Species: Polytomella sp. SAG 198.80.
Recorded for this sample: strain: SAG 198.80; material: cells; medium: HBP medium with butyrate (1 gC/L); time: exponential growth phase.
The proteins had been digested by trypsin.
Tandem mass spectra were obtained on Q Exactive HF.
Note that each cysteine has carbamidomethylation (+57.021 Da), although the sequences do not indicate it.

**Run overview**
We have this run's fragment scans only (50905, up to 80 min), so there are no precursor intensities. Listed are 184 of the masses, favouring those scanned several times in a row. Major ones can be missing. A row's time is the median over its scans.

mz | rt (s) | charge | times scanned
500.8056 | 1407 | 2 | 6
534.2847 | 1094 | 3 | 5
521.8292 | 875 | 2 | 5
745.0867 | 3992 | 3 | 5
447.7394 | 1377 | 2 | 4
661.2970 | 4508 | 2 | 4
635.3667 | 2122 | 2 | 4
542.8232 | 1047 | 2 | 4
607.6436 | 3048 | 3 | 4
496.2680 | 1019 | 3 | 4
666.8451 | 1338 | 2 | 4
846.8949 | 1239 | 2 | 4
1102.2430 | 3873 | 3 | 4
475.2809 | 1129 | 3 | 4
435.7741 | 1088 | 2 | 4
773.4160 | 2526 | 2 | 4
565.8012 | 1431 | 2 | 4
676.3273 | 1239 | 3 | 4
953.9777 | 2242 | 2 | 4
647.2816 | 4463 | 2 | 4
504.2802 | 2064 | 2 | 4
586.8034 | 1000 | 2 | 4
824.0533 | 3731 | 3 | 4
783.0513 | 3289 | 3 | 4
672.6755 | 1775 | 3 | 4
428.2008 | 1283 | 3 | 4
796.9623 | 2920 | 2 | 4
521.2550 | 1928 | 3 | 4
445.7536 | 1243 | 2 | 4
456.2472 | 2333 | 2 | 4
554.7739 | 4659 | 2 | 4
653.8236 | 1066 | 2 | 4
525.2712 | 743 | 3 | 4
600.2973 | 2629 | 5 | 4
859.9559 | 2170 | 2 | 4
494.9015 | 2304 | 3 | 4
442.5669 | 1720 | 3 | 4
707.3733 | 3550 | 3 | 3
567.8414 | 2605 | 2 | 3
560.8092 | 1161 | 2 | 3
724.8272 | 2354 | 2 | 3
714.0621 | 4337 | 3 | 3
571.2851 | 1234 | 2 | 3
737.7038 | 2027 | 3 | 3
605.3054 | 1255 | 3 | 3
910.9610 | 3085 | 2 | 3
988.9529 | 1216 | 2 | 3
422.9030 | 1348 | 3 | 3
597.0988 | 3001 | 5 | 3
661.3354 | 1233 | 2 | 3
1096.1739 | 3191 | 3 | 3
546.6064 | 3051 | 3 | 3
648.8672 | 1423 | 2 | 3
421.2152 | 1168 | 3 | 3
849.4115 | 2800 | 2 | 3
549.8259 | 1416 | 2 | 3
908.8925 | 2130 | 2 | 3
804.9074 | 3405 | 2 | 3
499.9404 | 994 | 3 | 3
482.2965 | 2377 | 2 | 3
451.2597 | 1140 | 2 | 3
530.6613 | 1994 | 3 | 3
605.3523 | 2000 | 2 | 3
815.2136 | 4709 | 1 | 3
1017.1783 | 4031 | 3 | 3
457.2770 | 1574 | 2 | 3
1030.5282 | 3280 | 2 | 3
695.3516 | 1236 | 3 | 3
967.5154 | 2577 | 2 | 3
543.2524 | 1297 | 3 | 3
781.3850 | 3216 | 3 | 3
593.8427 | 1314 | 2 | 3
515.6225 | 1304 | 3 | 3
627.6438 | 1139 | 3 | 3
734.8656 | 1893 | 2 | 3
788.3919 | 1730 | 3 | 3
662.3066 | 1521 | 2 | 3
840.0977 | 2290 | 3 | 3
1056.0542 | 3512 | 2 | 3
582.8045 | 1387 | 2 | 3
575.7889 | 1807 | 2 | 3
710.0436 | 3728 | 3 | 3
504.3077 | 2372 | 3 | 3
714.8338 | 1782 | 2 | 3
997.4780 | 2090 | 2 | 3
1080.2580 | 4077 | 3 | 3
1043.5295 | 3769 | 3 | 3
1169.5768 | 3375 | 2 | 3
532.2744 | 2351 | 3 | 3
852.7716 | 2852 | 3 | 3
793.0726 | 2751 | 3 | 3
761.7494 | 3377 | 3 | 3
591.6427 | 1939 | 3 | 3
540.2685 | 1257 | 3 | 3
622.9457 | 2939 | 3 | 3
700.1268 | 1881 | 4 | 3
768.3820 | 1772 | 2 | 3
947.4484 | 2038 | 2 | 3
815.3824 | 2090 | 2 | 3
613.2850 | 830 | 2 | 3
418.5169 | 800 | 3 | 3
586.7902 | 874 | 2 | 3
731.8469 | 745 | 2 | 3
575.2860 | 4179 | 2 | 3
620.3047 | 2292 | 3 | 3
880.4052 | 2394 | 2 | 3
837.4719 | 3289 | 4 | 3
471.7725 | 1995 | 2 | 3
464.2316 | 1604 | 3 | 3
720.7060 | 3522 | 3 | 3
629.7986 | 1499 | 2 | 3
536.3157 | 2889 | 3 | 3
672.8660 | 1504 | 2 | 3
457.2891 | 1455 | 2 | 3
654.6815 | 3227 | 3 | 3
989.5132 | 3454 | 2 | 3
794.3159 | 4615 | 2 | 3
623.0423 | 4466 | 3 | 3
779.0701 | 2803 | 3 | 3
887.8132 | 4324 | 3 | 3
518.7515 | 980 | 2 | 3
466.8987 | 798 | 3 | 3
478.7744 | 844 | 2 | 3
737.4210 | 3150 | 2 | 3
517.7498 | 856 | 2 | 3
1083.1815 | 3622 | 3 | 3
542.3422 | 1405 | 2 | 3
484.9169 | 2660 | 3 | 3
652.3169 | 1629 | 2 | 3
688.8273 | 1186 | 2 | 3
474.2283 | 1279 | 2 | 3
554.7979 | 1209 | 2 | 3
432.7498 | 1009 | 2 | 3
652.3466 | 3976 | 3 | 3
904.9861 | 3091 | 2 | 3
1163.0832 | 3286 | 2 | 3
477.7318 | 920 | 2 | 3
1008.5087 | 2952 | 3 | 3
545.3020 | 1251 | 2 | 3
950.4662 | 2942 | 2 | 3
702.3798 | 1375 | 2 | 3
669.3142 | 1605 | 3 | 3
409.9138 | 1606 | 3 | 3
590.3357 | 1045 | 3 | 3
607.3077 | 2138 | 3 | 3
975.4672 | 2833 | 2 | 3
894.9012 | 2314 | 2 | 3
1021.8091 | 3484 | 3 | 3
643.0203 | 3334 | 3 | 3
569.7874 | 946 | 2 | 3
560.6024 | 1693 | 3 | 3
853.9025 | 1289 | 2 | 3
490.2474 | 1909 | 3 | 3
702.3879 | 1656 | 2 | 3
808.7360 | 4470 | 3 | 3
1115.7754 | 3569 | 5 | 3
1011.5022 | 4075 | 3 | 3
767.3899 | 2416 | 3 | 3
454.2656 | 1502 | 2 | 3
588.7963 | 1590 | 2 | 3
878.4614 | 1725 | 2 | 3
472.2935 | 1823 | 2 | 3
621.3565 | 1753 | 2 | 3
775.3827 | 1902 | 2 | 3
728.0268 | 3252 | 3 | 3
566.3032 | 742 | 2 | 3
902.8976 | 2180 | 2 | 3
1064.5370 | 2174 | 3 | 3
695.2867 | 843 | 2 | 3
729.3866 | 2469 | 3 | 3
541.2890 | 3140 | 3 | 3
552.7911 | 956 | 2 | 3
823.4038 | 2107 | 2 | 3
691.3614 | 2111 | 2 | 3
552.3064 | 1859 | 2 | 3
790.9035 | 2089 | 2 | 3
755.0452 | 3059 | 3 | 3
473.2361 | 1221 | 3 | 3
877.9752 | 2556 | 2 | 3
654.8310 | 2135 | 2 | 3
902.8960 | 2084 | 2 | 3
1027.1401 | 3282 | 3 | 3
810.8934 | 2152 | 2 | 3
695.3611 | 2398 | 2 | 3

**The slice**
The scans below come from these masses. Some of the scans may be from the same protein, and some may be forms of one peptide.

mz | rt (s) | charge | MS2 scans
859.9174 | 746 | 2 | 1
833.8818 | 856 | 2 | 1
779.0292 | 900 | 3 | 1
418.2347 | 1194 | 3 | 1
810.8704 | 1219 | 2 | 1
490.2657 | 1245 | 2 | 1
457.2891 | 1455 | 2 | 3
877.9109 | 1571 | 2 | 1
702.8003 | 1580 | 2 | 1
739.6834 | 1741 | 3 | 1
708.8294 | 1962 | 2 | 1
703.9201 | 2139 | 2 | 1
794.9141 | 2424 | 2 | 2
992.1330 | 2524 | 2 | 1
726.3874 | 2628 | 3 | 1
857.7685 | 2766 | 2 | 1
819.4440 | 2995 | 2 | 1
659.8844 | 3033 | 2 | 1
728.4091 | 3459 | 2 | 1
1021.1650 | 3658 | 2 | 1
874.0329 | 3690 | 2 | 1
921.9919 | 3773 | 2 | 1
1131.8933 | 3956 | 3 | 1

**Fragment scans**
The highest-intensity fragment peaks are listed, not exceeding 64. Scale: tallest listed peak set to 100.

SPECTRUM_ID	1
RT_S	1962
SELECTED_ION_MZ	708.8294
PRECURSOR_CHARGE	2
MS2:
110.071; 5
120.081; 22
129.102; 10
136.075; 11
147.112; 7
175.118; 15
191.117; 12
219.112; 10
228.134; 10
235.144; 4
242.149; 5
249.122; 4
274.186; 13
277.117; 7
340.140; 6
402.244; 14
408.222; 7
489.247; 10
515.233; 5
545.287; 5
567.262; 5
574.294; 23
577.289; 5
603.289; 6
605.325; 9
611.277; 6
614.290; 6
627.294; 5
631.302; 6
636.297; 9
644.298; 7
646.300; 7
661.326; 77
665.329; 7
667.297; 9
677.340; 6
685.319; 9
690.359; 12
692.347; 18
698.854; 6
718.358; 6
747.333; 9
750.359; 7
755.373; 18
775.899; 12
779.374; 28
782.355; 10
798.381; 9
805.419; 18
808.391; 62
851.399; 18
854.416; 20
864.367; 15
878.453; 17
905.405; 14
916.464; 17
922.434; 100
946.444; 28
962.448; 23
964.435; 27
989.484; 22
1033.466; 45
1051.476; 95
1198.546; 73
Fragment ions:
mz,ion
175.118,y1 +R
274.186,y2 +V
402.244,y3 +Q
574.294,y5 +GD
661.326,y6 +S
808.391,y7 +F
922.434,y8 +N
1051.476,y9 +E
1198.546,y10 +F
219.112,b2 +AF
644.298,y6-NH3
905.405,y8-NH3
1033.466,y9-H2O
191.117,a2
228.134,int QV
249.122,int FE-CO
277.117,int FE
120.081,Imm-F
Plausible peptides:
- AFFENFSGDQVR [confident]

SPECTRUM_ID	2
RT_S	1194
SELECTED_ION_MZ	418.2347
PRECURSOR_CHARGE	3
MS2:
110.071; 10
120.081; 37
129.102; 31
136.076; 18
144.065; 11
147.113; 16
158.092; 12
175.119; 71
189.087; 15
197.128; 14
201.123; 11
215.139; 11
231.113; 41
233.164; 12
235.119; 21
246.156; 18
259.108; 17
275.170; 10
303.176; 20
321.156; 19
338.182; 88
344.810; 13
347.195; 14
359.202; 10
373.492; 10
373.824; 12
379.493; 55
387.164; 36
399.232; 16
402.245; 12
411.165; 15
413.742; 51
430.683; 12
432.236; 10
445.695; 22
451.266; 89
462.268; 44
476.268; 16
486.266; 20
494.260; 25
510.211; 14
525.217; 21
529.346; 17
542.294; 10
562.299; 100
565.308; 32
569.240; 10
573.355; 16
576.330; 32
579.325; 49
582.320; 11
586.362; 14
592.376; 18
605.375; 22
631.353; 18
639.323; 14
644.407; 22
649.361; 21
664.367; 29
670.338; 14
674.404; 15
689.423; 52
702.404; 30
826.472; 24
Fragment ions:
mz,ion
147.113,y1 +K
275.170,y2 +Q
576.330,y5 +TSL
689.423,y6 +L
826.472,y7 +H
413.742,y7^2+
462.268,y8^2+ +P
129.102,y1-H2O
189.087,a2
110.071,Imm-H
Plausible peptides:
- DTIPHLTSLQK [confident]

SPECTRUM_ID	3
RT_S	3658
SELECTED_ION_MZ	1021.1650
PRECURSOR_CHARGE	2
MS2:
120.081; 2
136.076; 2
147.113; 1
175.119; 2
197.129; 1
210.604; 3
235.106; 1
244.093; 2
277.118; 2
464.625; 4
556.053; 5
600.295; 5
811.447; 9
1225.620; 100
Fragment ions: no assignments
Plausible peptides: unassigned

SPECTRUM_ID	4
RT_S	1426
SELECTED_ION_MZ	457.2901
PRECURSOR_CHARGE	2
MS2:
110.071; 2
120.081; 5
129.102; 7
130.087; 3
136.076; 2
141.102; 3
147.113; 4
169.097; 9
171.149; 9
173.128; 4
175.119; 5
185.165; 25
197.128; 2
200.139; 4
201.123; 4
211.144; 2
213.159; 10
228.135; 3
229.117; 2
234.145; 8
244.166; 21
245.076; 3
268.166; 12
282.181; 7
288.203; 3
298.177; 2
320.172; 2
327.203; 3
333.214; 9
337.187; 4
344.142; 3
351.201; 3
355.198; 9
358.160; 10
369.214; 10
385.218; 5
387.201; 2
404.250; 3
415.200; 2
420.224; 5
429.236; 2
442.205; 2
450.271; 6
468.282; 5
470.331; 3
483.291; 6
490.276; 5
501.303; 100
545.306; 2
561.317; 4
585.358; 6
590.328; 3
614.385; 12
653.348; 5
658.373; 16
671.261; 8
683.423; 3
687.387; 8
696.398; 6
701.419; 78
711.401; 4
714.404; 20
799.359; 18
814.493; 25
Fragment ions:
mz,ion
147.113,y1 +K
234.145,y2 +S
333.214,y3 +V
404.250,y4 +A
501.303,y5 +P
614.385,y6 +L
701.419,y7 +S
213.159,b2 +VL
129.102,y1-H2O
130.087,y1-NH3
483.291,y5-H2O
282.181,b3-H2O
185.165,a2
141.102,int PA-CO
169.097,int PA
173.128,int LS-CO
201.123,int LS
211.144,int LP
268.166,int PAV
298.177,int SLP
355.198,int PAVS
369.214,int SLPA
Plausible peptides:
- VLSLPAVSK [confident]

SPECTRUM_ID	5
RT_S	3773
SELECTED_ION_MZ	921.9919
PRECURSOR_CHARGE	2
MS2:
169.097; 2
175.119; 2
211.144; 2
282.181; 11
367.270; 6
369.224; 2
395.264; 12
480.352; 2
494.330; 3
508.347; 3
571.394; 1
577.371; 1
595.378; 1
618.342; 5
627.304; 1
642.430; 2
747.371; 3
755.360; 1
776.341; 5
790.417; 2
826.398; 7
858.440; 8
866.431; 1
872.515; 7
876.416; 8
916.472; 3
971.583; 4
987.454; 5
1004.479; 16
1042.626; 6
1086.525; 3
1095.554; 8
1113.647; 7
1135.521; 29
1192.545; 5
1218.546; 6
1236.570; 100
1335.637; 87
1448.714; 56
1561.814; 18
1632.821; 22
Fragment ions:
mz,ion
175.119,y1 +R
618.342,y6
747.371,y7 +E
876.416,y8 +E
1004.479,y9 +Q
1135.521,y10 +M
1236.570,y11 +T
1335.637,y12 +V
1448.714,y13 +L
1561.814,y14 +L
211.144,b2 +IP
282.181,b3 +A
395.264,b4 +L
508.347,b5 +L
987.454,y9-NH3
1218.546,y11-H2O
367.270,a4
480.352,a5
169.097,int PA
494.330,int PALLV
595.378,int PALLVT
Plausible peptides:
- IPALLVTMQEEMLGAAR [confident]

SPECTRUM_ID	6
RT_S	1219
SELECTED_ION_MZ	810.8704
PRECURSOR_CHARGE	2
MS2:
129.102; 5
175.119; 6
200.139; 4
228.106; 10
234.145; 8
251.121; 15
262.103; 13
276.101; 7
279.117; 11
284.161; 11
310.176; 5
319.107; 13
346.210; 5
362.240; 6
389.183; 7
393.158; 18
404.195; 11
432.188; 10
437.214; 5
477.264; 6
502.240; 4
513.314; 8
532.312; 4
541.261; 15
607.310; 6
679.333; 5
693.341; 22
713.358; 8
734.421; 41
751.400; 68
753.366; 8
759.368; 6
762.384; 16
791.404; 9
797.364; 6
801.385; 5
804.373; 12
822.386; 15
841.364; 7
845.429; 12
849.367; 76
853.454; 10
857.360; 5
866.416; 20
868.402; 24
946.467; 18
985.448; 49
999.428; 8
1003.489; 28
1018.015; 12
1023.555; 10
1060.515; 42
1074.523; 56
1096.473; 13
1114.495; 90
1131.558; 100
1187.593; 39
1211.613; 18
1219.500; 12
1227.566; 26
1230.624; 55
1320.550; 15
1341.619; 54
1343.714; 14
Fragment ions:
mz,ion
234.145,y2 +SK
362.240,y3 +K
477.264,y4 +D
693.341,y6 +SE
822.386,y7 +E
985.448,y8 +Y
1114.495,y9 +E
1227.566,y10 +I
1341.619,y11 +N
279.117,b2 +MF
393.158,b3 +N
129.102,y1-H2O
804.373,y7-H2O
1096.473,y9-H2O
251.121,a2
Plausible peptides:
- MFNIEYESEDKSK at M+1 [confident]

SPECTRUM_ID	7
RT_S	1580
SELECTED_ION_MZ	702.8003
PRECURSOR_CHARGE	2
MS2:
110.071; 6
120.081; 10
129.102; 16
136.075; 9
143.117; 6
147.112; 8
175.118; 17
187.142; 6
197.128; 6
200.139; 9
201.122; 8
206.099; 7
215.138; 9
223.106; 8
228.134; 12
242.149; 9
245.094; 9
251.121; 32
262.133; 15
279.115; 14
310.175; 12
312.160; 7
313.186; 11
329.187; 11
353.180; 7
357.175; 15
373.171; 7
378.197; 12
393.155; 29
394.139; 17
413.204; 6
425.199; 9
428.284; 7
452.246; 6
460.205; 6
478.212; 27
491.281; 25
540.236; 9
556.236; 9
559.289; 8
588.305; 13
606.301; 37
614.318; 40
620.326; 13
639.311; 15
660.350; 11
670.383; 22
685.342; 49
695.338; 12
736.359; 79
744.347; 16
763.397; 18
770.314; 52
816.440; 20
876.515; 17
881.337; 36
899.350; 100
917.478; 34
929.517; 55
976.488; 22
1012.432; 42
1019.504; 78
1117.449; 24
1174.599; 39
Fragment ions:
mz,ion
147.112,y1 +K
262.133,y2 +D
478.212,y4 +SE
770.314,y6 +YE
899.350,y7 +E
1012.432,y8 +I
279.115,b2 +MF
393.155,b3 +N
129.102,y1-H2O
373.171,y3-H2O
460.205,y4-H2O
881.337,y7-H2O
251.121,a2
357.175,int NIE
120.081,Imm-F
136.075,Imm-Y
Plausible peptides:
- MFNIEYESEDK [confident]

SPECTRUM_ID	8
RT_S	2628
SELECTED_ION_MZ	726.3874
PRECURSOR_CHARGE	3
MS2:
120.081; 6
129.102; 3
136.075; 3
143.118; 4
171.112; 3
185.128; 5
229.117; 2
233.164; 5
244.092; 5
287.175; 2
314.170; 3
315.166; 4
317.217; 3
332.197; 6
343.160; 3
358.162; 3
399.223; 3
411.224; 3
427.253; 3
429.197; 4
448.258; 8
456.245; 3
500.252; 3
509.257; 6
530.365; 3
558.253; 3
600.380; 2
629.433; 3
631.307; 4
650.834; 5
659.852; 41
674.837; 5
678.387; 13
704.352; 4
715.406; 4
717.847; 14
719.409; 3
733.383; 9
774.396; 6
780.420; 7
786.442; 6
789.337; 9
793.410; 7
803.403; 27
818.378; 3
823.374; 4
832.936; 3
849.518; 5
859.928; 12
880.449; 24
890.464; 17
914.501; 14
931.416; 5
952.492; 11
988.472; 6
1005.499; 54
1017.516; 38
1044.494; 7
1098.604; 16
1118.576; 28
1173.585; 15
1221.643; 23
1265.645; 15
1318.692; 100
Fragment ions:
mz,ion
530.365,y5
629.433,y6 +V
849.518,y8 +GY
1221.643,y12
1318.692,y13 +P
659.852,y13^2+
733.383,y14^2+ +F
171.112,b2 +AV
399.223,b4 +LD
129.102,y1-H2O
143.118,a2
244.092,int GGE
314.170,int LEA
358.162,int DLE
429.197,int DLEA
120.081,Imm-F
136.075,Imm-Y
Plausible peptides:
- AVLDLEAFPGGEEGYVAALKK [fairly confident]

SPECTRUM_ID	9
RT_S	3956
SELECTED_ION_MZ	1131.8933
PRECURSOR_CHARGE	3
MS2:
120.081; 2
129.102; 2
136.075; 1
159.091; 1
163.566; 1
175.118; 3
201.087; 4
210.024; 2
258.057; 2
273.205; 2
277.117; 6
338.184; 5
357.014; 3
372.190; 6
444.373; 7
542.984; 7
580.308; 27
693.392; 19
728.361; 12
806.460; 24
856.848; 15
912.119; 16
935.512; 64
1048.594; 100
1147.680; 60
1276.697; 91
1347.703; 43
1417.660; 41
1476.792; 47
Fragment ions:
mz,ion
175.118,y1 +R
338.184,y2 +Y
580.308,y4 +EL
693.392,y5 +L
935.512,y7 +EI
1048.594,y8 +L
1147.680,y9 +V
1276.697,y10 +E
1476.792,y12 +EA
277.117,b2 +EF
1417.660,b12
372.190,b3-H2O
201.087,int AE
120.081,Imm-F
136.075,Imm-Y
159.091,Imm-W
Plausible peptides:
- EFLWQEGHTAFATQAEAEAEVLEILELYR [fairly confident]

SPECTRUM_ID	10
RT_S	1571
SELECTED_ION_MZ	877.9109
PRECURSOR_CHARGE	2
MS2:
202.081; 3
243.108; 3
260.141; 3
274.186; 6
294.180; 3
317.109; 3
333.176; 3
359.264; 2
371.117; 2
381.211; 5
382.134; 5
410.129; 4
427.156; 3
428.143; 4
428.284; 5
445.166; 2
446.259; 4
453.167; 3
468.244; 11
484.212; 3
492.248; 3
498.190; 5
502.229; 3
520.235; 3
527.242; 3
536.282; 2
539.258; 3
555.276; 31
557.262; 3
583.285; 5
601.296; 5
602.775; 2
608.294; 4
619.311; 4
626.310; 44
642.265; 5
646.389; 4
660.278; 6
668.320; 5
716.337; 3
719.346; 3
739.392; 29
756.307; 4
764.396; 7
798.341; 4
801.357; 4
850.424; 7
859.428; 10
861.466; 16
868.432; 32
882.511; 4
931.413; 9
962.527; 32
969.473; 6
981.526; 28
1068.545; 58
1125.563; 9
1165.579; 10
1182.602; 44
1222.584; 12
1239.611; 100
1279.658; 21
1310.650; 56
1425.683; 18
Fragment ions:
mz,ion
294.180,y2 +FK
381.211,y3 +S
468.244,y4 +S
555.276,y5 +S
626.310,y6 +A
739.392,y7 +I
868.432,y8 +E
981.526,y9 +L
1068.545,y10 +S
1182.602,y11 +N
1239.611,y12 +G
1310.650,y13 +A
1425.683,y14 +D
243.108,b3 +GAN
445.166,b5 +SD
608.294,y6-H2O
850.424,y8-H2O
1165.579,y11-NH3
583.285,y11-NH3^2+
1222.584,y12-NH3
427.156,b5-H2O
428.143,b5-NH3
498.190,b6-H2O
202.081,int NS
317.109,int NSD
Plausible peptides:
- GANSDAGNSLEIASSSFK [confident]

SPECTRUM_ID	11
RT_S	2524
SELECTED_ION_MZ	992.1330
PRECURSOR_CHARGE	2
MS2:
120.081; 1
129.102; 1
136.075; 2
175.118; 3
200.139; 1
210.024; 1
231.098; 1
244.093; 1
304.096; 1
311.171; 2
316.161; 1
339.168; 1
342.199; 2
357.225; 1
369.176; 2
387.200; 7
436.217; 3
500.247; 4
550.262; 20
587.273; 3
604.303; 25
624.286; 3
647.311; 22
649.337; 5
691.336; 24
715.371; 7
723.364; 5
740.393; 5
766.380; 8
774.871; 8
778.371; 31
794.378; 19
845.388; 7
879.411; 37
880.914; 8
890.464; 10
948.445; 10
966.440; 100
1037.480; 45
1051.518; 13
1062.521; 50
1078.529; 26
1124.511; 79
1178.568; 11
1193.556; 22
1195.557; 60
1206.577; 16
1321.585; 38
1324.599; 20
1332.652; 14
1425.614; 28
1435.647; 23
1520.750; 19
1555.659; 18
Fragment ions: no assignments
Plausible peptides: unidentified

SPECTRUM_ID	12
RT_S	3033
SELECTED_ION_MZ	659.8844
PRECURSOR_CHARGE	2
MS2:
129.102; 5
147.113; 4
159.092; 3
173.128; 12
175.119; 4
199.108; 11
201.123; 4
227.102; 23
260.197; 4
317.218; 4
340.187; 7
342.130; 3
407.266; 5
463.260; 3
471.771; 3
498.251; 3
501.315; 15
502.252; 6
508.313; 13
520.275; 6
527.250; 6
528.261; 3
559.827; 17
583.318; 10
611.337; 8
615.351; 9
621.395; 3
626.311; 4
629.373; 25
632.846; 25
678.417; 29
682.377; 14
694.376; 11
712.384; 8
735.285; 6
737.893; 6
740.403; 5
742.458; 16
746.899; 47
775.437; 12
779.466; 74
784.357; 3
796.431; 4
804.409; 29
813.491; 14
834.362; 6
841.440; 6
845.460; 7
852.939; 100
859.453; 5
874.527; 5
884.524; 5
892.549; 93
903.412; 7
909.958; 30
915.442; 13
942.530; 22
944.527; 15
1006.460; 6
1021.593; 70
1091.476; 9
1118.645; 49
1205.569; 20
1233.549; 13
Fragment ions:
mz,ion
147.113,y1 +K
260.197,y2 +L
407.266,y3 +F
508.313,y4 +T
621.395,y5 +L
678.417,y6 +G
779.466,y7 +T
892.549,y8 +I
1021.593,y9 +E
1118.645,y10 +P
559.827,y10^2+
201.123,b2 +SI
129.102,y1-H2O
173.128,a2
340.187,int IPE
611.337,int PEITGL
Plausible peptides:
- SIPEITGLTFLK [confident]

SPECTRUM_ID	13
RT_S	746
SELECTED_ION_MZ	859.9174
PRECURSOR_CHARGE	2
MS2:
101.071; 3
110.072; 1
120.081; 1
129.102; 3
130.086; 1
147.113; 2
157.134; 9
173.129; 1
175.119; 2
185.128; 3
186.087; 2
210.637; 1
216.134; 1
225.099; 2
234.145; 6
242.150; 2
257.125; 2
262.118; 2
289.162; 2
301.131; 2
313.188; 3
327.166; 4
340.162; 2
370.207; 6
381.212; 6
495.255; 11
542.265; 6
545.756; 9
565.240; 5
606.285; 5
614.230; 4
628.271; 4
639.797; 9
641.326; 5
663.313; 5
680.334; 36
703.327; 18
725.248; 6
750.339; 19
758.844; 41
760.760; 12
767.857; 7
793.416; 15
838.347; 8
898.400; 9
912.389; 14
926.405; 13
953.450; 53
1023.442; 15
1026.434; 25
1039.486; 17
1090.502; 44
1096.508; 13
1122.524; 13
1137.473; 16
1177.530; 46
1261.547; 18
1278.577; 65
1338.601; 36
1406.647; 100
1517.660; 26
Fragment ions:
mz,ion
147.113,y1 +K
234.145,y2 +S
381.212,y3 +F
495.255,y4 +N
680.334,y6 +GQ
793.416,y7 +L
953.450,y8 +C
1090.502,y9 +H
545.756,y9^2+
1177.530,y10 +S
1278.577,y11 +T
639.797,y11^2+
1406.647,y13 +GA
767.857,y14^2+ +Q
185.128,b2 +AI
313.188,b3 +Q
370.207,b4 +G
926.405,b9
1039.486,b10 +L
1096.508,b11 +G
1338.601,b13 +QN
129.102,y1-H2O
130.086,y1-NH3
216.134,y2-H2O
606.285,y5-NH3
663.313,y6-NH3
1261.547,y11-NH3
1517.660,y14-NH3
758.844,y14-H2O^2+
157.134,a2
186.087,int QG
225.099,int SH
242.150,int IQ
257.125,int QGA
262.118,int NF
101.071,Imm-Q
110.072,Imm-H
120.081,Imm-F
Plausible peptides:
- AIQGATSHCLGQNFSK [confident]

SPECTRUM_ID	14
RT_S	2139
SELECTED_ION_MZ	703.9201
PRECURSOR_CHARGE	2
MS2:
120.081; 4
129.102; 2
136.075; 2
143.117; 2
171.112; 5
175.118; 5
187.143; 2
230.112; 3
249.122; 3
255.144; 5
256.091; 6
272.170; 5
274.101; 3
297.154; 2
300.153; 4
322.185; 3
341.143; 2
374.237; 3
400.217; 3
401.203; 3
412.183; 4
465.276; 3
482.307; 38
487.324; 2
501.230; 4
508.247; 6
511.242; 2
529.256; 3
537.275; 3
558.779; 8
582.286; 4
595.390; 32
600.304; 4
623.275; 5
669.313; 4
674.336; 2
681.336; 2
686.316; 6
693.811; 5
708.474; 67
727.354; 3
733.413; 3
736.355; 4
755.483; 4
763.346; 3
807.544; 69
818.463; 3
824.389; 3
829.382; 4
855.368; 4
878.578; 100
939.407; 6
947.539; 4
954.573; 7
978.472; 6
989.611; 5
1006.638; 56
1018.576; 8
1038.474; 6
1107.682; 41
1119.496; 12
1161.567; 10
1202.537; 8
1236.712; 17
Fragment ions:
mz,ion
175.118,y1 +R
272.170,y2 +P
482.307,y4 +PI
595.390,y5 +I
708.474,y6 +I
807.544,y7 +V
878.578,y8 +A
1006.638,y9 +Q
1107.682,y10 +T
171.112,b2 +VA
300.153,b3 +E
401.203,b4 +T
529.256,b5 +Q
255.144,y2-NH3
465.276,y4-NH3
989.611,y9-NH3
582.286,b6-H2O
143.117,a2
230.112,int TQ
400.217,int TQAV
Plausible peptides:
- VAETQAVIIPIPR [confident]

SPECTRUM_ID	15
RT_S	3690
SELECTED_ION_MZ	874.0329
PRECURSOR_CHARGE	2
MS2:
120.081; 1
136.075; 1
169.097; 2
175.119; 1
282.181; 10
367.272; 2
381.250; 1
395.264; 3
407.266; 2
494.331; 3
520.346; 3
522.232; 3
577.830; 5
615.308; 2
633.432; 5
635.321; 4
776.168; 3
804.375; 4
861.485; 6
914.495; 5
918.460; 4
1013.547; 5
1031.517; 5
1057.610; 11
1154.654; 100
Fragment ions:
mz,ion
522.232,y4
635.321,y5 +L
861.485,y7 +LL
1057.610,y9 +PV
1154.654,y10 +P
577.830,y10^2+
169.097,int PA
282.181,int PAL
381.250,int VPAL
395.264,int PALL
407.266,int LPPV
520.346,int PPVLL
633.432,int PPVLLL
Plausible peptides:
- VVPALLPPVLLLCQSK [fairly confident]

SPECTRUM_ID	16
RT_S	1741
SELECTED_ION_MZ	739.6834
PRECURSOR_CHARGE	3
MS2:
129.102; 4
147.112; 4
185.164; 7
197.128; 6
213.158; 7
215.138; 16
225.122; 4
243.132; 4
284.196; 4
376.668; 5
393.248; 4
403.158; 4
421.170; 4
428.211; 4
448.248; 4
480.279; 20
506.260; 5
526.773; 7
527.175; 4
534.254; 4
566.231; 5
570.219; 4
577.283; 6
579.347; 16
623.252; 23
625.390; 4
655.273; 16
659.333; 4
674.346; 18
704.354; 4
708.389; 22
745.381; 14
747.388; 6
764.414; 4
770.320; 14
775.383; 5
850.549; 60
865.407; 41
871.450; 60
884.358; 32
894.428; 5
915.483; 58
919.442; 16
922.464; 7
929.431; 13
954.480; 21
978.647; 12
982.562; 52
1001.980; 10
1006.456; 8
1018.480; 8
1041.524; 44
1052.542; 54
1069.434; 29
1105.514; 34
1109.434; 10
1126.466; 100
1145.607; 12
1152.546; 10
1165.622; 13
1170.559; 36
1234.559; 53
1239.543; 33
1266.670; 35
Fragment ions:
mz,ion
566.231,y5
623.252,y6 +G
770.320,y7 +F
884.358,y8 +N
1069.434,y10 +GQ
1126.466,y11 +G
1239.543,y12 +I
655.273,b5
376.668,b6^2+ +P
865.407,b7 +I
1109.434,y11-NH3
428.211,b4-CH4SO
284.196,int IIG
Plausible peptides:
- M(ox)KTDYPIIIGGQNFGCGSSR [confident]
Probably co-isolated: EIESM(ox)YEVSFVK/2 at m/z 738.85, with y1 147.112, b2 243.132, y3 393.248, y4 480.279, y5 579.347, y6 708.389, y7 871.450, y8 1018.480, y9 1105.514, y10 1234.559

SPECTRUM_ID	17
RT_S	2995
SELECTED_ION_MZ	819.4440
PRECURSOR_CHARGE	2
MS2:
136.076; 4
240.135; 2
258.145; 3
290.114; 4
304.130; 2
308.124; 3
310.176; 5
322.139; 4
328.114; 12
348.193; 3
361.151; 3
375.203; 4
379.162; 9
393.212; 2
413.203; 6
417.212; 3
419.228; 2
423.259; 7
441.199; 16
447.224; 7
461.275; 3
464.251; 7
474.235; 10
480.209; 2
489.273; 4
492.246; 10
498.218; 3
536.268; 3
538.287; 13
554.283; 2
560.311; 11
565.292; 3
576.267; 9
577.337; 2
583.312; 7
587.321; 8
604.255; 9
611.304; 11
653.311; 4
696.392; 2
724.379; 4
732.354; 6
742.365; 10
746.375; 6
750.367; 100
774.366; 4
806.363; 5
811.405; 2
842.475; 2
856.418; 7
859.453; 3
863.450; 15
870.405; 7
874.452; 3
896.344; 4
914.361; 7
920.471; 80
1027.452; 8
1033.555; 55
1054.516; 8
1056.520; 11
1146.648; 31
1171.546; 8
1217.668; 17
Fragment ions:
mz,ion
310.176,y2 +YK
423.259,y3 +L
538.287,y4 +D
653.311,y5 +D
750.367,y6 +P
863.450,y7 +L
920.471,y8 +G
1033.555,y9 +I
1146.648,y10 +L
1217.668,y11 +A
258.145,b3 +LGS
492.246,b5 +YA
732.354,y6-H2O
240.135,b3-H2O
474.235,b5-H2O
587.321,b6-H2O
464.251,a5
290.114,int GSY-H2O
304.130,int SYA-H2O
308.124,int GSY
322.139,int SYA
328.114,int PDD
348.193,int YAL
379.162,int GSYA
441.199,int LPDD
461.275,int YALI
136.076,Imm-Y
Plausible peptides:
- LGSYALIGLPDDLYK [confident]

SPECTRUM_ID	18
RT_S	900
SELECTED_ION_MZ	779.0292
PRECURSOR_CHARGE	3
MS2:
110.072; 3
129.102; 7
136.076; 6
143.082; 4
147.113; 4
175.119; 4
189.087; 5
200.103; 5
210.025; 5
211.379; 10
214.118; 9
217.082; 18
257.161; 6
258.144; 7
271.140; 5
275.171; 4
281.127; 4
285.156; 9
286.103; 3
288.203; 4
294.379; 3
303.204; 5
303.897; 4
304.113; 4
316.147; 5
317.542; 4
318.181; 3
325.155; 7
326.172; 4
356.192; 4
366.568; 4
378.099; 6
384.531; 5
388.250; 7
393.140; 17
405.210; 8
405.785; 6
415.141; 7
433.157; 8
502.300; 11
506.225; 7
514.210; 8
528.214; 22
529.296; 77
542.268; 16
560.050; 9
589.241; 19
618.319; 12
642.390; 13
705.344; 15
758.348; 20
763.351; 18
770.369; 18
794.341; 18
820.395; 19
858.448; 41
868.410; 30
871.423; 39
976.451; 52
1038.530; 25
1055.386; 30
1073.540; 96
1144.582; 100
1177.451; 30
Fragment ions:
mz,ion
147.113,y1 +K
318.181,y3 +NG
405.210,y4 +S
542.268,y5 +H
758.348,y7 +TD
871.423,y8 +L
217.082,b2 +TD
304.113,b3 +S
433.157,b4 +E
129.102,y1-H2O
286.103,b3-H2O
415.141,b4-H2O
514.210,b5-H2O
189.087,a2
110.072,Imm-H
Plausible peptides:
- TDSEVTVDM(ox)DKNILTDHSNGK [fairly confident]
Probably co-isolated: AAAAQASQTDLPEVGK/2 at m/z 778.90, with b2 143.082, b3 214.118, b4 285.156, y3 303.204, y5 529.296, y11 1144.582

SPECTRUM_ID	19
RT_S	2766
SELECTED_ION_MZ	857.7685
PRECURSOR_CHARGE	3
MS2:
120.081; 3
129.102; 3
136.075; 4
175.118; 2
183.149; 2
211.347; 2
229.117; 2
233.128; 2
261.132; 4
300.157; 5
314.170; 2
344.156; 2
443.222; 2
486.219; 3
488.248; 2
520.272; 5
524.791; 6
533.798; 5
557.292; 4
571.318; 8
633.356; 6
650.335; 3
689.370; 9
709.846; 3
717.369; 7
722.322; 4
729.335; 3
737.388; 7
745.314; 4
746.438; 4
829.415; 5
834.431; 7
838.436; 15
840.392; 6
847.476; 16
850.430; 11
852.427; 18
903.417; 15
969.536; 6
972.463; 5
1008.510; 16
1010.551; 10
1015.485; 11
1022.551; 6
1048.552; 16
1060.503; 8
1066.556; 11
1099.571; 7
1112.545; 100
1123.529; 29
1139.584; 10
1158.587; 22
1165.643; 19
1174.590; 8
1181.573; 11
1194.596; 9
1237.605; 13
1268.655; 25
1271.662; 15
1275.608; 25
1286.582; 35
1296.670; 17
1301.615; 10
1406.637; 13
Fragment ions:
mz,ion
175.118,y1 +R
689.370,y5
852.427,y6 +Y
1015.485,y7 +Y
1112.545,y8 +P
1275.608,y9 +Y
1406.637,y10 +M
1237.605,y20^2+
533.798,b10^2+
1165.643,b11 +V
1296.670,b12 +M
834.431,y6-H2O
903.417,y14-NH3^2+
1048.552,b10-H2O
524.791,b10-H2O^2+
183.149,a2
136.075,Imm-Y
Plausible peptides:
- PIAIRPTSETVMYPYYSQWIR [fairly confident]

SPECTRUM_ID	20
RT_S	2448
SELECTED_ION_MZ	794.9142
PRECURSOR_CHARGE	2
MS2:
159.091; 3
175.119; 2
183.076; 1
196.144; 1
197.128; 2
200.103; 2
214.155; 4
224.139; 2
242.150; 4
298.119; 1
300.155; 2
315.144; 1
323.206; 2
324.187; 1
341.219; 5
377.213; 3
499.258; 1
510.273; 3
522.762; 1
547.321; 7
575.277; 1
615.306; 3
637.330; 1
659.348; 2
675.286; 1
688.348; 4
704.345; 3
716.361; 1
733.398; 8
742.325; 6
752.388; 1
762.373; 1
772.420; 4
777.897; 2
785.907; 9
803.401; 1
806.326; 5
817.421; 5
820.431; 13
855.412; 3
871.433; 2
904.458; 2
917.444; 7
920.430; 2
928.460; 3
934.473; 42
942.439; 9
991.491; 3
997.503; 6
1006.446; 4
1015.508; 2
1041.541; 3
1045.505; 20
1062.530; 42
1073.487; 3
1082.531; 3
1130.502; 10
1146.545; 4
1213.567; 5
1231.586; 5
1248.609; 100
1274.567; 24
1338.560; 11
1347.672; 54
Fragment ions:
mz,ion
175.119,y1 +R
377.213,y3 +TT
547.321,y5 +GI
733.398,y6 +W
820.431,y7 +S
934.473,y8 +N
1062.530,y9 +Q
1248.609,y10 +W
1347.672,y11 +V
242.150,b2 +QL
341.219,b3 +V
803.401,y7-NH3
917.444,y8-NH3
1045.505,y9-NH3
522.762,y9-H2O^2+
1231.586,y10-NH3
224.139,b2-H2O
323.206,b3-H2O
510.273,b4-NH3
214.155,a2
785.907,precursor-H2O^2+
315.144,int WQ
159.091,Imm-W
Plausible peptides:
- QLVWQNSWGITTR [confident]
Probably co-isolated: AQADLIDWQGSGMSIMEM(ox)SHR/3 at m/z 793.69, with b2 200.103, y5 675.286, y6 806.326, y8 1006.446, y12 1338.560

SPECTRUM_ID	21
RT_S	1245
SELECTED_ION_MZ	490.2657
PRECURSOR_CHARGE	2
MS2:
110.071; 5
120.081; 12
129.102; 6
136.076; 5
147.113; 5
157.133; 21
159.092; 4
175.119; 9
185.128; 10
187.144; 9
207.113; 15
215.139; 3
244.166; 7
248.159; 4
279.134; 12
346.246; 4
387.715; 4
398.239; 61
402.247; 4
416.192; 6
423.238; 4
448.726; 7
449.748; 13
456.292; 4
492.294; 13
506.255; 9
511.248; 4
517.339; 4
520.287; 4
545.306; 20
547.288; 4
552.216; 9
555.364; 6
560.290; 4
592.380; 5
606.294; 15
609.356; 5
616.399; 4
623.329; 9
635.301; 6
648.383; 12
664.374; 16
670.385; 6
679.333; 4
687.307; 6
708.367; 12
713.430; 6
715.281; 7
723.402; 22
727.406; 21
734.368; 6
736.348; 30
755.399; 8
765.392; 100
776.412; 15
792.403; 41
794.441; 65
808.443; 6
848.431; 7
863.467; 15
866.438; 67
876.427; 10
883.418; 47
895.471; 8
Fragment ions:
mz,ion
147.113,y1 +K
244.166,y2 +P
398.239,y4 +PG
545.306,y5 +F
708.367,y6 +Y
765.392,y7 +G
866.438,y8 +T
215.139,b2 +LT
129.102,y1-H2O
848.431,y8-H2O
187.144,a2
120.081,Imm-F
136.076,Imm-Y
Plausible peptides:
- LTGYFPGPK [confident]

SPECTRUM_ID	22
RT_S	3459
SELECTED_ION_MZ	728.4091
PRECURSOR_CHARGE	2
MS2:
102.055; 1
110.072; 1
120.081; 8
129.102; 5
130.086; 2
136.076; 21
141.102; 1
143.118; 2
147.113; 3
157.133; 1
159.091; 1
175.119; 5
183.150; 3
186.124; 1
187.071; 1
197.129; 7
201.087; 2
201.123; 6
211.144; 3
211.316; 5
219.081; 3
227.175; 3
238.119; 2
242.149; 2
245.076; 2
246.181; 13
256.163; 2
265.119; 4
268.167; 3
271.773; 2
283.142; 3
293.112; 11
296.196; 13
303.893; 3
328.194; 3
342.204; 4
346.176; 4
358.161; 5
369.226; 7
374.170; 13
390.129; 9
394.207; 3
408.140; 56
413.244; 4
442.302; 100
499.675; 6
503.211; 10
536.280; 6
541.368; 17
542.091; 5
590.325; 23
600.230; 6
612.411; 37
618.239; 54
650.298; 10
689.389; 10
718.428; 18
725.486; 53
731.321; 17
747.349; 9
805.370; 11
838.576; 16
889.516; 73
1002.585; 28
Fragment ions:
mz,ion
147.113,y1 +K
246.181,y2 +V
442.302,y4 +PV
541.368,y5 +V
612.411,y6 +A
725.486,y7 +L
838.576,y8 +L
374.170,b3 +(pyro)-QVY
503.211,b4 +E
618.239,b5 +D
731.321,b6 +L
129.102,y1-H2O
130.086,y1-NH3
600.230,b5-H2O
346.176,a3
197.129,int VP
227.175,int LL
245.076,int ED
265.119,int YE-CO
268.167,int AVP
293.112,int YE
296.196,int VPV
342.204,int DLL
358.161,int EDL
390.129,int YED-H2O
408.140,int YED
102.055,Imm-E
136.076,Imm-Y
Plausible peptides:
- (pyro)-QVYEDLLAVPVVK [confident]

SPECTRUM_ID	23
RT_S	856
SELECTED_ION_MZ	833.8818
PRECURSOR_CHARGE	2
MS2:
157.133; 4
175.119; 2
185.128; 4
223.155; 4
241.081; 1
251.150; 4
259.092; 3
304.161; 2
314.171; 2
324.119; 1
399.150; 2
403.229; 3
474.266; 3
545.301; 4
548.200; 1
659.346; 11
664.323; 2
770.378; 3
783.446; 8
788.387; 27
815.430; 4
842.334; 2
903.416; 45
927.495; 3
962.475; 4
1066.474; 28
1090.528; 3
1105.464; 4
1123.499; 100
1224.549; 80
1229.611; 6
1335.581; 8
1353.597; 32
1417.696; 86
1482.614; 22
Fragment ions:
mz,ion
175.119,y1 +R
304.161,y2 +E
403.229,y3 +V
474.266,y4 +A
545.301,y5 +A
659.346,y6 +N
788.387,y7 +E
903.416,y8 +D
1066.474,y9 +Y
1123.499,y10 +G
1224.549,y11 +T
1353.597,y12 +E
185.128,b2 +AL
314.171,b3 +E
770.378,y7-H2O
1335.581,y12-H2O
157.133,a2
241.081,int EE-H2O
259.092,int EE
Plausible peptides:
- ALEETGYDENAAVER [confident]

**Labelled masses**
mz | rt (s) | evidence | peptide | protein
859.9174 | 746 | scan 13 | AIQGATSHCLGQNFSK | proline--tRNA ligase (A0A7S0V630)
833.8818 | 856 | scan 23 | ALEETGYDENAAVER | E2 ubiquitin-conjugating enzyme (A0A7S0V1Z9)
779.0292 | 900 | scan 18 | TDSEVTVDM(ox)DKNILTDHSNGK | 3-isopropylmalate dehydratase (A6XGU6)
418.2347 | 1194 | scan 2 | DTIPHLTSLQK | glutaredoxin-dependent peroxiredoxin (A0A7S0UQP9)
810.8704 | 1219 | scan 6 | MFNIEYESEDKSK at M+1 | proline--tRNA ligase (A0A7S0V630)
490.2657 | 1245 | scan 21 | LTGYFPGPK | E2 ubiquitin-conjugating enzyme (A0A7S0V1Z9)
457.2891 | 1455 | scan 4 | VLSLPAVSK | Mitochondrial ATP synthase subunit ASA5 (E6PBK7)
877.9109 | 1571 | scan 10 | GANSDAGNSLEIASSSFK | DNA polymerase phi subunit (A0A7S0UW32)
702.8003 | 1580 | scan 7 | MFNIEYESEDK | proline--tRNA ligase (A0A7S0V630)
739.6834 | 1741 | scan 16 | M(ox)KTDYPIIIGGQNFGCGSSR | 3-isopropylmalate dehydratase (A6XGU6)
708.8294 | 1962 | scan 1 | AFFENFSGDQVR | Aldehyde dehydrogenase domain-containing protein (A0A7S0UW23)
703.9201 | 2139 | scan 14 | VAETQAVIIPIPR | proline--tRNA ligase (A0A7S0V630)
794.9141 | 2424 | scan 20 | QLVWQNSWGITTR | proline--tRNA ligase (A0A7S0V630)
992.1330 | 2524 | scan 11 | unlabelled | -
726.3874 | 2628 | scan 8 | AVLDLEAFPGGEEGYVAALKK | DNA polymerase phi subunit (A0A7S0UW32)
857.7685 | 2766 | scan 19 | PIAIRPTSETVMYPYYSQWIR | proline--tRNA ligase (A0A7S0V630)
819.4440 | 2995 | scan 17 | LGSYALIGLPDDLYK | 3-isopropylmalate dehydratase (A6XGU6)
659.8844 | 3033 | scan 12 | SIPEITGLTFLK | glutaredoxin-dependent peroxiredoxin (A0A7S0UQP9)
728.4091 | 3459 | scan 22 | (pyro)-QVYEDLLAVPVVK | proline--tRNA ligase (A0A7S0V630)
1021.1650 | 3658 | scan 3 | unlabelled | -
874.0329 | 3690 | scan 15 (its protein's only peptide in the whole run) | VVPALLPPVLLLCQSK | Uncharacterized protein (A0A7S0VE57) (rests on one peptide)
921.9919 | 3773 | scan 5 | IPALLVTMQEEMLGAAR | proline--tRNA ligase (A0A7S0V630)
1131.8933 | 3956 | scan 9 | EFLWQEGHTAFATQAEAEAEVLEILELYR | proline--tRNA ligase (A0A7S0V630)

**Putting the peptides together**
- Scans 2 and 12: 2 peptides of glutaredoxin-dependent peroxiredoxin (PPAR00522_LOCUS1923, A0A7S0UQP9, Polytomella parva). These scans cover residues 7-18 and 49-59 of its 212 residues.
- Scans 5, 6, 7, 9, 13, 14, 19, 20 and 22: 9 peptides of proline--tRNA ligase (PPAR00522_LOCUS13605, A0A7S0V630, Polytomella parva). These scans cover residues 161-181, 212-253, 281-322, 343-355 and 444-460 of its 547 residues.
- Scans 8 and 10: 2 peptides of DNA polymerase phi subunit (PPAR00522_LOCUS9923, A0A7S0UW32, Polytomella parva). These scans cover residues 467-487 and 514-531 of its 910 residues.
- Scans 16, 17 and 18: 3 peptides of 3-isopropylmalate dehydratase (A6XGU6, Polytomella parva). These scans cover residues 39-53, 62-81 and 130-150 of its 182 residues.
- Scans 21 and 23: 2 peptides of E2 ubiquitin-conjugating enzyme (PPAR00522_LOCUS8571, A0A7S0V1Z9, Polytomella parva). These scans cover residues 34-42 and 173-187 of its 190 residues.